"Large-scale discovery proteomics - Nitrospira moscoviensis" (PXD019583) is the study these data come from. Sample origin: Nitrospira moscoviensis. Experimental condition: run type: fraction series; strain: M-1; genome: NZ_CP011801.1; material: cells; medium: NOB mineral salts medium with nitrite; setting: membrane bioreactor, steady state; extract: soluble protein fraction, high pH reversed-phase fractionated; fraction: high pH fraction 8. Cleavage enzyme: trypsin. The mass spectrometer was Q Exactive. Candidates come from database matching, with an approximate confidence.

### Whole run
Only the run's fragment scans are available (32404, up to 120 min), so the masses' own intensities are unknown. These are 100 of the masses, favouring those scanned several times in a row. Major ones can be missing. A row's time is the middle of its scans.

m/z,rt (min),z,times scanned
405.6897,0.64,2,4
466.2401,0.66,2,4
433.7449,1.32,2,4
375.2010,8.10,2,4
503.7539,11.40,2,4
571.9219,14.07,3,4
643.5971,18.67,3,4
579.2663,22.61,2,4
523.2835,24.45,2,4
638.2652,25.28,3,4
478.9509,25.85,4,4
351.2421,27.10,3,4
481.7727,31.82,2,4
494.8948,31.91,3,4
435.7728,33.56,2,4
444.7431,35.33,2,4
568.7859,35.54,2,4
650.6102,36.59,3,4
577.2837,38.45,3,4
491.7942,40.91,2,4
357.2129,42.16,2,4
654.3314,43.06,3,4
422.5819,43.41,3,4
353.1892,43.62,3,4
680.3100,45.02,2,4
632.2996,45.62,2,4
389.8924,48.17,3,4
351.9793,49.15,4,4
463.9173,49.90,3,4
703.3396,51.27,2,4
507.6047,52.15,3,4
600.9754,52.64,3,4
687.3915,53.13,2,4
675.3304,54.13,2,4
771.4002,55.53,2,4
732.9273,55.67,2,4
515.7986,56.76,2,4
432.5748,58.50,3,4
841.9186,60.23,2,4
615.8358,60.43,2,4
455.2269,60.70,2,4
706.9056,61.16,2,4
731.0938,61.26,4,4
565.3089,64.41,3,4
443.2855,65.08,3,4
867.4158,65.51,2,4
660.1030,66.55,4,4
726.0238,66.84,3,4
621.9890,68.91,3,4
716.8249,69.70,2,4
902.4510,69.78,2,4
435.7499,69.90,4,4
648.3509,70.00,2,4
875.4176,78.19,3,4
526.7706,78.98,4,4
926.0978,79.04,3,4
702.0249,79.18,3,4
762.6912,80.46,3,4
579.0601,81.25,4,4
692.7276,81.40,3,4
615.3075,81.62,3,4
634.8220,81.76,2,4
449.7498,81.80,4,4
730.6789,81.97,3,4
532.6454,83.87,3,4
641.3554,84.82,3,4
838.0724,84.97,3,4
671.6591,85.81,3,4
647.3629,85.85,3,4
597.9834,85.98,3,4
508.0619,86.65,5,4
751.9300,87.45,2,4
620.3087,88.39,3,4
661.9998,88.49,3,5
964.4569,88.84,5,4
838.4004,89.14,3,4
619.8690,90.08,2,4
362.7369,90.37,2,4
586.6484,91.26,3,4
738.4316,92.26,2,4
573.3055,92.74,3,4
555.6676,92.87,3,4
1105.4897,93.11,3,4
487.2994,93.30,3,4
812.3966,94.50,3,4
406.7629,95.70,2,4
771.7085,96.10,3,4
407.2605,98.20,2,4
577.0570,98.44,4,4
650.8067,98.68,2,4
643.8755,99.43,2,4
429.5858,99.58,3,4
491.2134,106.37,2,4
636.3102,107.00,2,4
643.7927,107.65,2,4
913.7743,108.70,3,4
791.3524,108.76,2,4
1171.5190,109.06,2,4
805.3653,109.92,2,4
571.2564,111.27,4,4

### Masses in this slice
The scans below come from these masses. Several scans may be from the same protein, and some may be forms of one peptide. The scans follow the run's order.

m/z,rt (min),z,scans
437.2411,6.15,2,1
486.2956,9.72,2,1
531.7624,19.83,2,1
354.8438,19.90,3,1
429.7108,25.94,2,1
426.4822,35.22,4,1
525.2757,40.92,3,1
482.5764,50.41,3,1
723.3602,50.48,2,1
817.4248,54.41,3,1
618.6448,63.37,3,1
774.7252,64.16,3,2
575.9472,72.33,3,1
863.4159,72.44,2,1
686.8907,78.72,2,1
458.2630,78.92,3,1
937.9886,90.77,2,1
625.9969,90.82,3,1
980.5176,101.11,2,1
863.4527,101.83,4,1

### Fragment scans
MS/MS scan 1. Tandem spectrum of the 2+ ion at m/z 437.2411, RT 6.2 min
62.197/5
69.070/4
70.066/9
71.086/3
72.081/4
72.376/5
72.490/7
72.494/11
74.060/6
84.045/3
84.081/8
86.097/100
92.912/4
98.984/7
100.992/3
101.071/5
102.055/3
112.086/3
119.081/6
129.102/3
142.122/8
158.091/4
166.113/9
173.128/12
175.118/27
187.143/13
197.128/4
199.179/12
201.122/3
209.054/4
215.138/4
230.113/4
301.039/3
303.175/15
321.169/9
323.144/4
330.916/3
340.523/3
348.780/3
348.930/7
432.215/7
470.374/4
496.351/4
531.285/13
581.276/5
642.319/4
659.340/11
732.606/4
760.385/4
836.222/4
Matches:
- ITQVEQR 99%
Source protein: Cell shape-determining protein MreB (mreB, A0A0K2G8L5)
Fragment annotation: V immonium = 72.081 | T immonium = 74.060 | E-H2O immonium = 84.045 | L/I immonium = 86.097 | Q immonium = 101.071 | E immonium = 102.055 | R-NH3 immonium = 112.086 | y1-NH3 = 158.091 | y1 = 175.118 | a2 = 187.143 | b2-H2O = 197.128 | b2 = 215.138 | int(TQ) = 230.113 | y2 = 303.175 | y5-H2O++ = 321.169 | y3 = 432.215 | y4 = 531.285 | y5-NH3 = 642.319 | y5 = 659.340 | y6 = 760.385

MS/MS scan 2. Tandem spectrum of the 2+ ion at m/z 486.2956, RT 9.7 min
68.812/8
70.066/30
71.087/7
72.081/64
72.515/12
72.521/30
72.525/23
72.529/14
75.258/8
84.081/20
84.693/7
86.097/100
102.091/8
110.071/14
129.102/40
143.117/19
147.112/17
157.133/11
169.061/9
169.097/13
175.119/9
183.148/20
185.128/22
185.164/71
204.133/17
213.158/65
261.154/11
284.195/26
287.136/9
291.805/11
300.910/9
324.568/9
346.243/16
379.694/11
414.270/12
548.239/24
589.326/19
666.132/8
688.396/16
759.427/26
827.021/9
Matches:
- VLAVGADAKK 99%
Source protein: Cell shape-determining protein MreB (mreB, A0A0K2G8L5)
Fragment annotation: V immonium = 72.081 | K-NH3 immonium = 84.081 | L/I immonium = 86.097 | y1-H2O = 129.102 | y1 = 147.112 | int(LA-CO) = 157.133 | int(LA) = 185.128 | a2 = 185.164 | b2 = 213.158 | b3 = 284.195 | y3 = 346.243 | y6 = 589.326 | y7 = 688.396 | y8 = 759.427

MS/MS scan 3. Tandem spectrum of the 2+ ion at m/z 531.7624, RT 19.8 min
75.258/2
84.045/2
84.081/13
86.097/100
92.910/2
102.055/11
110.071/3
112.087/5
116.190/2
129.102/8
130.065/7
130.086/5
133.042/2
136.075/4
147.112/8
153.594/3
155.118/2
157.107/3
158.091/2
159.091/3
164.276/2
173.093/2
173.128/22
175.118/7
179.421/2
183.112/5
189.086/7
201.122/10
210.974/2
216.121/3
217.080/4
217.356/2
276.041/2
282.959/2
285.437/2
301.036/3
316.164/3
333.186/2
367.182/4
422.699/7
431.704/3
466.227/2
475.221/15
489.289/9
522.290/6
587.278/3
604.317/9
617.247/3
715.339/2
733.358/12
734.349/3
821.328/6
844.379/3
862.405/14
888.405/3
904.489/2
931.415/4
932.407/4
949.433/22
Matches:
- LSEEDRWK 99%
Source protein: Putative Cytochrome c (NITMOv2_0731, A0A0K2G980)
Fragment annotation: E-H2O immonium = 84.045 | K-NH3 immonium = 84.081 | L/I immonium = 86.097 | E immonium = 102.055 | R-NH3 immonium = 112.087 | y1-H2O = 129.102 | y1-NH3 = 130.086 | y1 = 147.112 | W immonium = 159.091 | a2 = 173.128 | b2-H2O = 183.112 | int(SE-CO) = 189.086 | b2 = 201.122 | int(SE) = 217.080 | y2-NH3 = 316.164 | y2 = 333.186 | y5++ = 367.182 | y6-H2O++ = 422.699 | y6++ = 431.704 | y7++ = 475.221 | y3 = 489.289 | y4 = 604.317 | y5-H2O = 715.339 | y5 = 733.358 | y6-H2O = 844.379 | y6 = 862.405 | y7-H2O = 931.415 | y7-NH3 = 932.407 | y7 = 949.433

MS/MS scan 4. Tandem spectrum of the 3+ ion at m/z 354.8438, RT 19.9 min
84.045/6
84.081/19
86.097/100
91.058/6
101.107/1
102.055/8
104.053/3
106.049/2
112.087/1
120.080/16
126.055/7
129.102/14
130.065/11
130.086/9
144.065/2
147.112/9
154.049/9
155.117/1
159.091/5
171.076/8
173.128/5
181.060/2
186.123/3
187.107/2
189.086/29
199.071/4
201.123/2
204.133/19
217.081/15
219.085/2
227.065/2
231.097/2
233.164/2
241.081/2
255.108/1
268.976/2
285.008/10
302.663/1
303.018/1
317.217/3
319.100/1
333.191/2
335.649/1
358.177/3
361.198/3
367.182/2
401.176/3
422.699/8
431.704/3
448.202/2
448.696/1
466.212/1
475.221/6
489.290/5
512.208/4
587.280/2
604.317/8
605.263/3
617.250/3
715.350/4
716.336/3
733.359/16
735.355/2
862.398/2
Same neutral mass as scan 3, in a different charge state and at about the same time. Recurring here: scan 3's y2, y3, y4, y5, y5++, y6, y6++ and y7++.
Matches:
- LSEEDRWK 99%
Source protein: Putative Cytochrome c (NITMOv2_0731, A0A0K2G980)
Fragment annotation: E-H2O immonium = 84.045 | K-NH3 immonium = 84.081 | L/I immonium = 86.097 | K immonium = 101.107 | E immonium = 102.055 | R-NH3 immonium = 112.087 | y1-H2O = 129.102 | y1-NH3 = 130.086 | y1 = 147.112 | W immonium = 159.091 | a2 = 173.128 | int(SE-CO) = 189.086 | int(SE-H2O) = 199.071 | b2 = 201.123 | int(SE) = 217.081 | y4++ = 302.663 | y2 = 333.191 | y5-H2O++ = 358.177 | y5++ = 367.182 | int(EDR) = 401.176 | y6-H2O++ = 422.699 | y6++ = 431.704 | y7-H2O++ = 466.212 | y7++ = 475.221 | y3 = 489.290 | y4 = 604.317 | y5-H2O = 715.350 | y5-NH3 = 716.336 | y5 = 733.359 | y6 = 862.398

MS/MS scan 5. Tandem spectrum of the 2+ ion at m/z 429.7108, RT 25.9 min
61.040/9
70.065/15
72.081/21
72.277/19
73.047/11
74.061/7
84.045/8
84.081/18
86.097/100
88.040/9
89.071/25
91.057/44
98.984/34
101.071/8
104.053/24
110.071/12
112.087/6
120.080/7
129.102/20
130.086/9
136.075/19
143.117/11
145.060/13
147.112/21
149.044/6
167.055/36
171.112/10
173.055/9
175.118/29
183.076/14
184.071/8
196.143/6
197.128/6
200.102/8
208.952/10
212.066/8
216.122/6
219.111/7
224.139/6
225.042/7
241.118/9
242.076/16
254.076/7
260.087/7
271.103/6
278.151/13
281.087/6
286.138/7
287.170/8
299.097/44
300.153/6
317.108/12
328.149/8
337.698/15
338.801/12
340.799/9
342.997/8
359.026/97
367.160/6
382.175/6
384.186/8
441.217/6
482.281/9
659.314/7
Matches:
- AQAFYMK 90%
Source protein: Type-4 uracil-DNA glycosylase (udgA, A0A0K2GAD7)
Fragment annotation: Q-NH3 immonium = 84.045 | K-NH3 immonium = 84.081 | Q immonium = 101.071 | M immonium = 104.053 | F immonium = 120.080 | y1-H2O = 129.102 | y1-NH3 = 130.086 | Y immonium = 136.075 | y1 = 147.112 | b2-NH3 = 183.076 | b2 = 200.102 | y2 = 278.151 | y3 = 441.217 | y5 = 659.314

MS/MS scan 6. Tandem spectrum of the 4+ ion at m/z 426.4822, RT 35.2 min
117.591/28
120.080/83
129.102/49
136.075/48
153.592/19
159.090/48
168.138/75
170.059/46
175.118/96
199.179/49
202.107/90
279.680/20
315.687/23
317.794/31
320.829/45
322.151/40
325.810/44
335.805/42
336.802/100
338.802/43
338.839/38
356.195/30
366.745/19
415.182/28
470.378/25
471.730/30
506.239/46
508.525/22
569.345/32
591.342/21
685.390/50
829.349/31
Matches:
- KKYNLLIGEHMAER with an M+1 precursor 90%
Source protein: Cell shape-determining protein MreB (mreB, A0A0K2G8L5)
Fragment annotation: b2++ = 129.102 | Y immonium = 136.075 | y1 = 175.118 | y5++ = 322.151 | y7++ = 415.182 | y4 = 506.239

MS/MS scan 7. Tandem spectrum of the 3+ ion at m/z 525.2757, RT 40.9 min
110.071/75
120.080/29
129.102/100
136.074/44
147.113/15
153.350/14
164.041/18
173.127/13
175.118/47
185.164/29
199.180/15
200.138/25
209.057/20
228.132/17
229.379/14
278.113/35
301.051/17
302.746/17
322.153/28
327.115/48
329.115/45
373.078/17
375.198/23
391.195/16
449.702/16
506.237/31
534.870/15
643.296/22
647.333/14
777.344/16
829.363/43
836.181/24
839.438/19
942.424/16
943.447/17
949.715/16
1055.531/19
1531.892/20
Matches:
- KYNLLIGEHMAER 99%
Source protein: Cell shape-determining protein MreB (mreB, A0A0K2G8L5)
Fragment annotation: H immonium = 110.071 | Y immonium = 136.074 | y1 = 175.118 | y5++ = 322.153 | y3 = 375.198 | int(YNL) = 391.195 | y4 = 506.237 | y5 = 643.296 | y7 = 829.363 | y9 = 1055.531

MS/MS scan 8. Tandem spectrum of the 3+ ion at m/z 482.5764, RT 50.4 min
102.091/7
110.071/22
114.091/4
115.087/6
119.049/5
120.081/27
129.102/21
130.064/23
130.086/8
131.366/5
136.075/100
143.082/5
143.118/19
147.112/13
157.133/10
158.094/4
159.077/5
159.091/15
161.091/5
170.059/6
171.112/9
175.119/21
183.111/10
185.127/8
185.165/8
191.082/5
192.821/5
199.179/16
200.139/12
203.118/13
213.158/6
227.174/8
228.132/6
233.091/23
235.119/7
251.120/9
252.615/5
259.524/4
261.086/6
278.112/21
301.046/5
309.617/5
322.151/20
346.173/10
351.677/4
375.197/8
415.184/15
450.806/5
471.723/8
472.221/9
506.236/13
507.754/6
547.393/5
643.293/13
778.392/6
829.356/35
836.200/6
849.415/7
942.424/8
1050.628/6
Against scan 7, this peptide measures about 128.10 Da lighter. Shared peaks include that scan's y1, y3, y4, y5, y5++ and y7.
Matches:
- YNLLIGEHMAER 99%
Source protein: Cell shape-determining protein MreB (mreB, A0A0K2G8L5)
Fragment annotation: H immonium = 110.071 | Y immonium = 136.075 | int(IG-CO) = 143.118 | y1-NH3 = 158.094 | int(IG) = 171.112 | y1 = 175.119 | int(LL-CO) = 199.179 | int(NL-CO) = 200.139 | int(LL) = 227.174 | int(NL) = 228.132 | b2-NH3 = 261.086 | b2 = 278.112 | y5++ = 322.151 | y3 = 375.197 | y7++ = 415.184 | y8++ = 471.723 | y8++ isotope = 472.221 | y4 = 506.236 | y5 = 643.293 | y7 = 829.356

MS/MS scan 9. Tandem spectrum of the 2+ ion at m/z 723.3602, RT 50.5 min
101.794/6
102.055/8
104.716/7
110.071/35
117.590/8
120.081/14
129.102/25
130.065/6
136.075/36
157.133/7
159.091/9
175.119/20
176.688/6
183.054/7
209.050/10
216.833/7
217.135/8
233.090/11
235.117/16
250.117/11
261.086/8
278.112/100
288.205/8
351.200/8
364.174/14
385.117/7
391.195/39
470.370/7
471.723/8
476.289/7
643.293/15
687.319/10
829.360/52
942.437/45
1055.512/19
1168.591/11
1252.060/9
The same neutral mass as scan 8, at another charge and at about the same time. Recurring here: scan 8's b2, y1, y5, y7 and y8++.
Matches:
- YNLLIGEHMAER 99%
Source protein: Cell shape-determining protein MreB (mreB, A0A0K2G8L5)
Fragment annotation: E immonium = 102.055 | H immonium = 110.071 | Y immonium = 136.075 | y1 = 175.119 | a2 = 250.117 | b2-NH3 = 261.086 | b2 = 278.112 | b3 = 391.195 | y8++ = 471.723 | y5 = 643.293 | y7 = 829.360 | y8 = 942.437 | y9 = 1055.512 | y10 = 1168.591

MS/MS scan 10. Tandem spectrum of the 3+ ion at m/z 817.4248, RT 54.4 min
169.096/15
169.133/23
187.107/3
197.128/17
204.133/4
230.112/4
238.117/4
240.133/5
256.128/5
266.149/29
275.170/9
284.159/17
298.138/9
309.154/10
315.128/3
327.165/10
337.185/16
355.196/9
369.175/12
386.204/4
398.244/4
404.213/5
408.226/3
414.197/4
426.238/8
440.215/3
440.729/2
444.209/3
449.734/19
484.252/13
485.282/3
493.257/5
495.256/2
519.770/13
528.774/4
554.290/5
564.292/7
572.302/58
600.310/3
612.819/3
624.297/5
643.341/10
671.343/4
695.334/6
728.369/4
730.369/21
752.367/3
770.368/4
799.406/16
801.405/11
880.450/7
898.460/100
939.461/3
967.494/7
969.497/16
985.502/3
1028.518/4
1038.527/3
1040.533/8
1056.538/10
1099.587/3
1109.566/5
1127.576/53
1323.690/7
Matches:
- KAWVDAGAVSAAPVSAAPASAPAEAGK 99%
Source protein: Putative Cytochrome c (NITMOv2_0731, A0A0K2G980)
Fragment annotation: int(AP) = 169.096 | int(PV-CO) = 169.133 | y2-NH3 = 187.107 | int(PV) = 197.128 | y2 = 204.133 | int(SAA) = 230.112 | int(PAS-H2O) = 238.117 | int(AAP) = 240.133 | int(PAS) = 256.128 | int(PVS-H2O) = 266.149 | y3 = 275.170 | int(PVS) = 284.159 | int(PAE) = 298.138 | int(DAGA) = 315.128 | int(SAAP) = 327.165 | int(APVS) = 355.196 | int(APAE) = 369.175 | y4-H2O = 386.204 | y4 = 404.213 | b9-H2O++ = 440.729 | b10-H2O++ = 484.252 | b4 = 485.282 | b10++ = 493.257 | int(PASAPA) = 495.256 | b11-H2O++ = 519.770 | b11++ = 528.774 | y6-H2O = 554.290 | b12++ = 564.292 | y6 = 572.302 | b5 = 600.310 | b13++ = 612.819 | y7 = 643.341 | b6 = 671.343 | b7 = 728.369 | y8 = 730.369 | b8 = 799.406 | y9 = 801.405 | y10 = 898.460 | b10-H2O = 967.494 | y11 = 969.497 | b10 = 985.502 | b11-H2O = 1038.527 | y12 = 1040.533 | b11 = 1056.538 | a12 = 1099.587 | b12-H2O = 1109.566 | b12 = 1127.576 | b14 = 1323.690

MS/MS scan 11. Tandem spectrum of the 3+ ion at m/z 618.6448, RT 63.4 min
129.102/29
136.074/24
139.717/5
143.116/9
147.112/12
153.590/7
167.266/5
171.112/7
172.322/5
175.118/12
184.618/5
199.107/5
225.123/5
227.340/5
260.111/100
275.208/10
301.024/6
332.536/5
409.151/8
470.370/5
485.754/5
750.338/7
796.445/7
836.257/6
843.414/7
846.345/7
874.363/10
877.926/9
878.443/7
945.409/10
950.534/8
Matches:
- VAGDRMDEAIMNYIKK 90%
Source protein: Cell shape-determining protein MreB (mreB, A0A0K2G8L5)
Fragment annotation: y1-H2O = 129.102 | Y immonium = 136.074 | a2 = 143.116 | y1 = 147.112 | b2 = 171.112 | y2 = 275.208 | int(MNY) = 409.151 | y6 = 796.445 | b8 = 874.363 | y15++ = 877.926 | b9 = 945.409

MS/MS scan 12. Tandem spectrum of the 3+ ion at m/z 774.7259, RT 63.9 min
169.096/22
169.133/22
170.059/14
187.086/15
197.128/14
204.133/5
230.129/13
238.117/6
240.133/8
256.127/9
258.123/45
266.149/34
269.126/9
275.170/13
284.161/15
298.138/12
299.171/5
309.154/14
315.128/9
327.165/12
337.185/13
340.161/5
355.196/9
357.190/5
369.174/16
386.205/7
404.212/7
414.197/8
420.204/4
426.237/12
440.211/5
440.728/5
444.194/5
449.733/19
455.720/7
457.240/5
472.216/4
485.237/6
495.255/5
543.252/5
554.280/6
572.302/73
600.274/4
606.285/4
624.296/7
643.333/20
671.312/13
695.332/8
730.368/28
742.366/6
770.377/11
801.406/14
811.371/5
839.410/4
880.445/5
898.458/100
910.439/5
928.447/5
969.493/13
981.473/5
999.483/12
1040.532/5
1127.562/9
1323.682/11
Against scan 10, this peptide measures about 128.10 Da lighter. The peaks in common include that scan's y4, y6, y7, y8, y9, y10, y11 and y12. Shifted by that mass: scan 10's b4 to 357.190 (b3 here), b5 to 472.216 (b4 here), b6 to 543.252 (b5 here), b7 to 600.274 (b6 here), b8 to 671.312 (b7 here).
Matches:
- AWVDAGAVSAAPVSAAPASAPAEAGK 99%
Source protein: Putative Cytochrome c (NITMOv2_0731, A0A0K2G980)
Fragment annotation: int(AP) = 169.096 | int(PV-CO) = 169.133 | int(PV) = 197.128 | y2 = 204.133 | a2 = 230.129 | int(PAS-H2O) = 238.117 | int(AAP) = 240.133 | int(PAS) = 256.127 | b2 = 258.123 | int(PVS-H2O) = 266.149 | y3 = 275.170 | int(PVS) = 284.161 | int(PAE) = 298.138 | int(AGAV) = 299.171 | int(DAGA) = 315.128 | int(SAAP) = 327.165 | int(APVS) = 355.196 | b3 = 357.190 | int(APAE) = 369.174 | y4-H2O = 386.205 | y4 = 404.212 | y10-H2O++ = 440.728 | y10++ = 449.733 | y5-H2O = 457.240 | b4 = 472.216 | int(PASAPA) = 495.255 | b5 = 543.252 | y6 = 572.302 | b6 = 600.274 | y7 = 643.333 | b7 = 671.312 | y8 = 730.368 | b8 = 770.377 | y9 = 801.406 | y10-H2O = 880.445 | y10 = 898.458 | b10-H2O = 910.439 | b10 = 928.447 | y11 = 969.493 | b11-H2O = 981.473 | b11 = 999.483 | y12 = 1040.532 | y13 = 1127.562 | y15 = 1323.682

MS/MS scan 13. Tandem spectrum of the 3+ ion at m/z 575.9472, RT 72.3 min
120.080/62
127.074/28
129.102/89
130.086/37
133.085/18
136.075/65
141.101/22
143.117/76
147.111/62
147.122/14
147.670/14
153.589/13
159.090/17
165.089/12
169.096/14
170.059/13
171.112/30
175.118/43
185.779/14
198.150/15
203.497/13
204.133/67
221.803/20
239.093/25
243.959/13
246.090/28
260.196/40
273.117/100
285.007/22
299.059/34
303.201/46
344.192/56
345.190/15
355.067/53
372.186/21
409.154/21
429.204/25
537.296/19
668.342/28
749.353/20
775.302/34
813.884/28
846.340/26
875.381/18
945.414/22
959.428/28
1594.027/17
Against scan 11, the neutral mass is about 128.09 Da lighter. The peaks in common include that scan's b2, b9 and y1. Moved by the same mass, divided by the ion's charge: that scan's y6 to 668.342 (y5 here), y15++ to 813.884 (y14++ here).
Matches:
- VAGDRMDEAIMNYIK 99%
Source protein: Cell shape-determining protein MreB (mreB, A0A0K2G8L5)
Fragment annotation: y1-H2O = 129.102 | y1-NH3 = 130.086 | Y immonium = 136.075 | a2 = 143.117 | y1 = 147.111 | b2 = 171.112 | y2 = 260.196 | int(MNY) = 409.154 | y4 = 537.296 | y5 = 668.342 | y14++ = 813.884 | b9 = 945.414

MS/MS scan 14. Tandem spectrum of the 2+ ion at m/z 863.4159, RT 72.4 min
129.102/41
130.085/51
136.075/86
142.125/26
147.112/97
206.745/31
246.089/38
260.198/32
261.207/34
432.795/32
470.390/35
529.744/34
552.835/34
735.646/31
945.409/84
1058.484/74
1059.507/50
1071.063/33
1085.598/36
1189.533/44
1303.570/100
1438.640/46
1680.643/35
Same neutral mass as scan 13, at another charge and at about the same time. Shared peaks include scan 13's b9, y1 and y2.
Matches:
- VAGDRMDEAIMNYIK 90%
Source protein: Cell shape-determining protein MreB (mreB, A0A0K2G8L5)
Fragment annotation: y1-H2O = 129.102 | y1-NH3 = 130.085 | Y immonium = 136.075 | y1 = 147.112 | int(MN) = 246.089 | y2 = 260.198 | b10++ = 529.744 | b9 = 945.409 | b10 = 1058.484 | b11 = 1189.533 | b12 = 1303.570

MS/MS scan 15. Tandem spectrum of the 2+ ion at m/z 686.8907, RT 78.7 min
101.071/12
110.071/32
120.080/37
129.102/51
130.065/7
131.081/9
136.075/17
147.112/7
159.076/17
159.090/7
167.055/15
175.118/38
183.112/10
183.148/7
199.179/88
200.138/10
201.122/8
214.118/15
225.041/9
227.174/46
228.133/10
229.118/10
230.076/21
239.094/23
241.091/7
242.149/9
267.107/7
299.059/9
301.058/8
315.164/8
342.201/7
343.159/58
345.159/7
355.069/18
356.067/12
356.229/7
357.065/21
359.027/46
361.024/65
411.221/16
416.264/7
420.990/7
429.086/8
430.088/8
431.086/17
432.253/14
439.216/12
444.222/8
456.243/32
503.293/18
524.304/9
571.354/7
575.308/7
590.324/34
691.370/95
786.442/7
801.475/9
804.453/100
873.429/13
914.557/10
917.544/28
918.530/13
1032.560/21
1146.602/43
Matches:
- LLNDLLTSAGLSR 99%
Source protein: Type-4 uracil-DNA glycosylase (udgA, A0A0K2GAD7)
Fragment annotation: int(SA-CO) = 131.081 | int(SA) = 159.076 | y1 = 175.118 | int(LS-H2O) = 183.112 | a2 = 199.179 | int(LN-CO) = 200.138 | int(LS) = 201.122 | b2 = 227.174 | int(LN) = 228.133 | int(DL) = 229.118 | int(ND) = 230.076 | int(AGL) = 242.149 | int(DLL) = 342.201 | int(LND) = 343.159 | y4 = 432.253 | b4-NH3 = 439.216 | b4 = 456.243 | y5 = 503.293 | y6 = 590.324 | y7 = 691.370 | y8-H2O = 786.442 | y8 = 804.453 | y9 = 917.544 | y10 = 1032.560 | y11 = 1146.602

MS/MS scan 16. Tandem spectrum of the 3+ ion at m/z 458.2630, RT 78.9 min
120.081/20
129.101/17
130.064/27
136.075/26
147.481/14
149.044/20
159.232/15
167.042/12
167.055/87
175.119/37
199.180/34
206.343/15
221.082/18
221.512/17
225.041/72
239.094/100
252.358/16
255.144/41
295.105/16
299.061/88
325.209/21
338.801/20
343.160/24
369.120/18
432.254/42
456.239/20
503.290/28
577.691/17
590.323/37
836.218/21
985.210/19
Same neutral mass as scan 15, in a different charge state and at about the same time. Shared peaks include scan 15's b4, y1, y4, y5 and y6.
Matches:
- LLNDLLTSAGLSR 90%
Source protein: Type-4 uracil-DNA glycosylase (udgA, A0A0K2GAD7)
Fragment annotation: y1 = 175.119 | a2 = 199.180 | int(LND) = 343.160 | y4 = 432.254 | b4 = 456.239 | y5 = 503.290 | y6 = 590.323

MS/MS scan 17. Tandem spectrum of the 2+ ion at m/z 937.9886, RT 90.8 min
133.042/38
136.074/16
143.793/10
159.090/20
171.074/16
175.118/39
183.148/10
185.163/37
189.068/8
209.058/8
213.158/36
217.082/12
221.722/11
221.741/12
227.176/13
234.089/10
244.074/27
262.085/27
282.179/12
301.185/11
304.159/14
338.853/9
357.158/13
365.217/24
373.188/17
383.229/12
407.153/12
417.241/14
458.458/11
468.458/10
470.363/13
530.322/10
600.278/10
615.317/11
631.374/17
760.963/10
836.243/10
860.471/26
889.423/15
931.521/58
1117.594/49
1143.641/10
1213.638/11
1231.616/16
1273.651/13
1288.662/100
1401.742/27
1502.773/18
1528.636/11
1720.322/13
Matches:
- LVC(+57.02)TLGNWATQTLLER 99%
Source protein: Type-4 uracil-DNA glycosylase (udgA, A0A0K2GAD7)
Fragment annotation: C(cam) immonium = 133.042 | W immonium = 159.090 | y1 = 175.118 | a2 = 185.163 | b2 = 213.158 | int(C(+57.02)T-CO) = 234.089 | int(C(+57.02)T-H2O) = 244.074 | int(C(+57.02)T) = 262.085 | y2 = 304.159 | b3 = 373.188 | y3 = 417.241 | y4 = 530.322 | y5 = 631.374 | y7 = 860.471 | y8 = 931.521 | y9 = 1117.594 | y10-H2O = 1213.638 | y10 = 1231.616 | y11 = 1288.662 | y12 = 1401.742 | y13 = 1502.773

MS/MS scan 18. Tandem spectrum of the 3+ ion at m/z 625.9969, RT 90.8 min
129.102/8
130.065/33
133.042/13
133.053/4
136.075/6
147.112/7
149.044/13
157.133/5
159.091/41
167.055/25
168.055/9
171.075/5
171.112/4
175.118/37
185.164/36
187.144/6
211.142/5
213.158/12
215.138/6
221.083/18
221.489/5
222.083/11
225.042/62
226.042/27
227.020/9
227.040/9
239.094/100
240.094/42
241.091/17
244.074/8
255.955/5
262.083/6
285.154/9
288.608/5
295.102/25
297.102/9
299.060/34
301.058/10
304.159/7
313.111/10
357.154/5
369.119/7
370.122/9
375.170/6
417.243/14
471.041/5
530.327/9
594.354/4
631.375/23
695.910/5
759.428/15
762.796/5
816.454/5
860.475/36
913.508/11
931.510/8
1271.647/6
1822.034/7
Matches:
- LVC(+57.02)TLGNWATQTLLER with an M+1 precursor 99%
Source protein: Type-4 uracil-DNA glycosylase (udgA, A0A0K2GAD7)
Fragment annotation: C(cam) immonium = 133.042 | W immonium = 159.091 | y1 = 175.118 | a2 = 185.164 | b2 = 213.158 | int(LGN) = 285.154 | y2 = 304.159 | int(C(+57.02)TL-H2O) = 357.154 | int(C(+57.02)TL) = 375.170 | y3 = 417.243 | y4 = 530.327 | y5 = 631.375 | y6 = 759.428 | y7 = 860.475 | y8-H2O = 913.508 | y8 = 931.510 | y11-NH3 = 1271.647

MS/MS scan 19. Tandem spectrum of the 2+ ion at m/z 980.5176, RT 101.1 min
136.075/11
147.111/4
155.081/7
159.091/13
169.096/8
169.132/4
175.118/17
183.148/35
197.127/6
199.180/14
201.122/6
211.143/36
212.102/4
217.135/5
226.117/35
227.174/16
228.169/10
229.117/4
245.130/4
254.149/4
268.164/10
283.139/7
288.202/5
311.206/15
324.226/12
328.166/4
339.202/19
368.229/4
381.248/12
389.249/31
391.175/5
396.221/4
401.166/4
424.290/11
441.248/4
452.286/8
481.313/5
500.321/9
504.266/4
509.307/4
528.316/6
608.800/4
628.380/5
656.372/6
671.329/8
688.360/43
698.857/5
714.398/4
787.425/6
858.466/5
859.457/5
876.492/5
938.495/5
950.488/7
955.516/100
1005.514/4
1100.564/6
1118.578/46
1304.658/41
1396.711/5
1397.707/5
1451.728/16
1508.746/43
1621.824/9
Matches:
- GAPLLGFWYPAVPSDTLR 99%
Source protein: Rieske iron-sulfur protein (NITMOv2_4519, A0A0K2GIW0)
Fragment annotation: Y immonium = 136.075 | W immonium = 159.091 | int(AP) = 169.096 | int(VP-CO) = 169.132 | y1 = 175.118 | int(PL-CO) = 183.148 | int(VP) = 197.127 | int(LL-CO) = 199.180 | int(PL) = 211.143 | b3 = 226.117 | int(LL) = 227.174 | int(PAV) = 268.164 | y2 = 288.202 | a4 = 311.206 | int(PLL) = 324.226 | b4 = 339.202 | int(PLLG) = 381.248 | y3 = 389.249 | int(GFW) = 391.175 | int(PSDT) = 401.166 | a5 = 424.290 | b5 = 452.286 | a6 = 481.313 | b6 = 509.307 | int(PLLGF) = 528.316 | a7 = 628.380 | b7 = 656.372 | y6-NH3 = 671.329 | y6 = 688.360 | int(PLLGFW) = 714.398 | y7 = 787.425 | y8 = 858.466 | y9-NH3 = 938.495 | y9 = 955.516 | b9 = 1005.514 | y10-H2O = 1100.564 | y10 = 1118.578 | y11 = 1304.658 | y12 = 1451.728 | y13 = 1508.746 | y14 = 1621.824

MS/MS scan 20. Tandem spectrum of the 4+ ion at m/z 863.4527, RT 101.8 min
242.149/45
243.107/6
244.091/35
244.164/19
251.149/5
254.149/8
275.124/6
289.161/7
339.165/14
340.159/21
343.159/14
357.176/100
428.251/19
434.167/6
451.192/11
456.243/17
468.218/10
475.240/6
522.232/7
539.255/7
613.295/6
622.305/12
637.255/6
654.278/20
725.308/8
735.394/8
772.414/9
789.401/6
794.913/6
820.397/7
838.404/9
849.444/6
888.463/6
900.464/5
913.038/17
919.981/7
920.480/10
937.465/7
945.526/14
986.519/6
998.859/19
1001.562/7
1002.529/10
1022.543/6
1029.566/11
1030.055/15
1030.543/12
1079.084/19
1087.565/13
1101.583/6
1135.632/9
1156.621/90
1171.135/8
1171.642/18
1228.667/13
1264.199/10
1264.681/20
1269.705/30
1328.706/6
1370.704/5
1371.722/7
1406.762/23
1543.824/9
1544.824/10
Matches:
- IQDVPGANQADAIVSNSLLHHLPNPLLFWNR with an M+1 precursor 70%
- IQDVPGAN(+0.98)QADAIVSNSLLHHLPNPLLFWNR 15%
- IQDVPGANQ(+0.98)ADAIVSNSLLHHLPNPLLFWNR 10%
- IQDVPGANQADAIVSN(+0.98)SLLHHLPNPLLFWNR 5%
Source protein: Methyltransferase domain-containing protein (NITMOv2_1081, A0A0K2GAA0)
Fragment annotation (best match): b2 = 242.149 | int(NQ) = 243.107 | int(QD) = 244.091 | int(LH) = 251.149 | int(VPG) = 254.149 | int(HH) = 275.124 | y2 = 289.161 | b3-H2O = 339.165 | int(PGAN) = 340.159 | int(QDV) = 343.159 | b3 = 357.176 | a4 = 428.251 | b4 = 456.243 | int(PGANQ) = 468.218 | y3 = 475.240 | int(PGANQA) = 539.255 | y4 = 622.305 | y5 = 735.394 | y12++ = 772.414 | y7 = 945.526 | y27+++ = 998.859 | y18++ = 1079.084 | y19++ = 1135.632 | y9 = 1156.621 | y20++ = 1171.135 | y20++ isotope = 1171.642 | y21++ = 1228.667 | y10 = 1269.705 | y11 = 1406.762 | y12 = 1543.824 | y12 isotope = 1544.824

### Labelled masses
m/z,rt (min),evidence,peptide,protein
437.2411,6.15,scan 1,ITQVEQR,mreB
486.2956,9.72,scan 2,VLAVGADAKK,mreB
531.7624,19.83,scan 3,LSEEDRWK,Putative Cytochrome c (A0A0K2G980)
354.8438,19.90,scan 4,LSEEDRWK,Putative Cytochrome c (A0A0K2G980)
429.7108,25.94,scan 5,AQAFYMK,udgA
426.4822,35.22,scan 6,KKYNLLIGEHMAER with an M+1 precursor,mreB
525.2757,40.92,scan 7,KYNLLIGEHMAER,mreB
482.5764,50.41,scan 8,YNLLIGEHMAER,mreB
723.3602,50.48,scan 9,YNLLIGEHMAER,mreB
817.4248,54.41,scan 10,KAWVDAGAVSAAPVSAAPASAPAEAGK,Putative Cytochrome c (A0A0K2G980)
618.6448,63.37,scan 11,VAGDRMDEAIMNYIKK,mreB
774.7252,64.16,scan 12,AWVDAGAVSAAPVSAAPASAPAEAGK,Putative Cytochrome c (A0A0K2G980)
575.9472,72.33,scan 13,VAGDRMDEAIMNYIK,mreB
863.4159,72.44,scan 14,VAGDRMDEAIMNYIK,mreB
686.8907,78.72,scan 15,LLNDLLTSAGLSR,udgA
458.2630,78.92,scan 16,LLNDLLTSAGLSR,udgA
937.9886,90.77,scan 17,LVC(+57.02)TLGNWATQTLLER,udgA
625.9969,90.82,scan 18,LVC(+57.02)TLGNWATQTLLER with an M+1 precursor,udgA
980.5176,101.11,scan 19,GAPLLGFWYPAVPSDTLR,Rieske iron-sulfur protein (A0A0K2GIW0)
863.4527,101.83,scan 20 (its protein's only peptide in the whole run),IQDVPGANQADAIVSNSLLHHLPNPLLFWNR with an M+1 precursor (uncertain),Methyltransferase domain-containing protein (A0A0K2GAA0) (rests on one peptide)

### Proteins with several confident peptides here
- Scans 1, 2, 6, 7, 8, 9, 11, 13 and 14: 7 peptides of Cell shape-determining protein MreB (mreB, A0A0K2G8L5). These scans cover residues 50-59, 115-121 and 186-214 of its 349 residues.
- Scans 3, 4, 10 and 12: 3 peptides of Putative Cytochrome c (NITMOv2_0731, A0A0K2G980). These scans cover residues 129-136 and 156-182 of its 182 residues.
- Scans 5, 15, 16, 17 and 18: 3 peptides of Type-4 uracil-DNA glycosylase (udgA, A0A0K2GAD7). These scans cover residues 65-77, 119-134 and 143-149 of its 216 residues.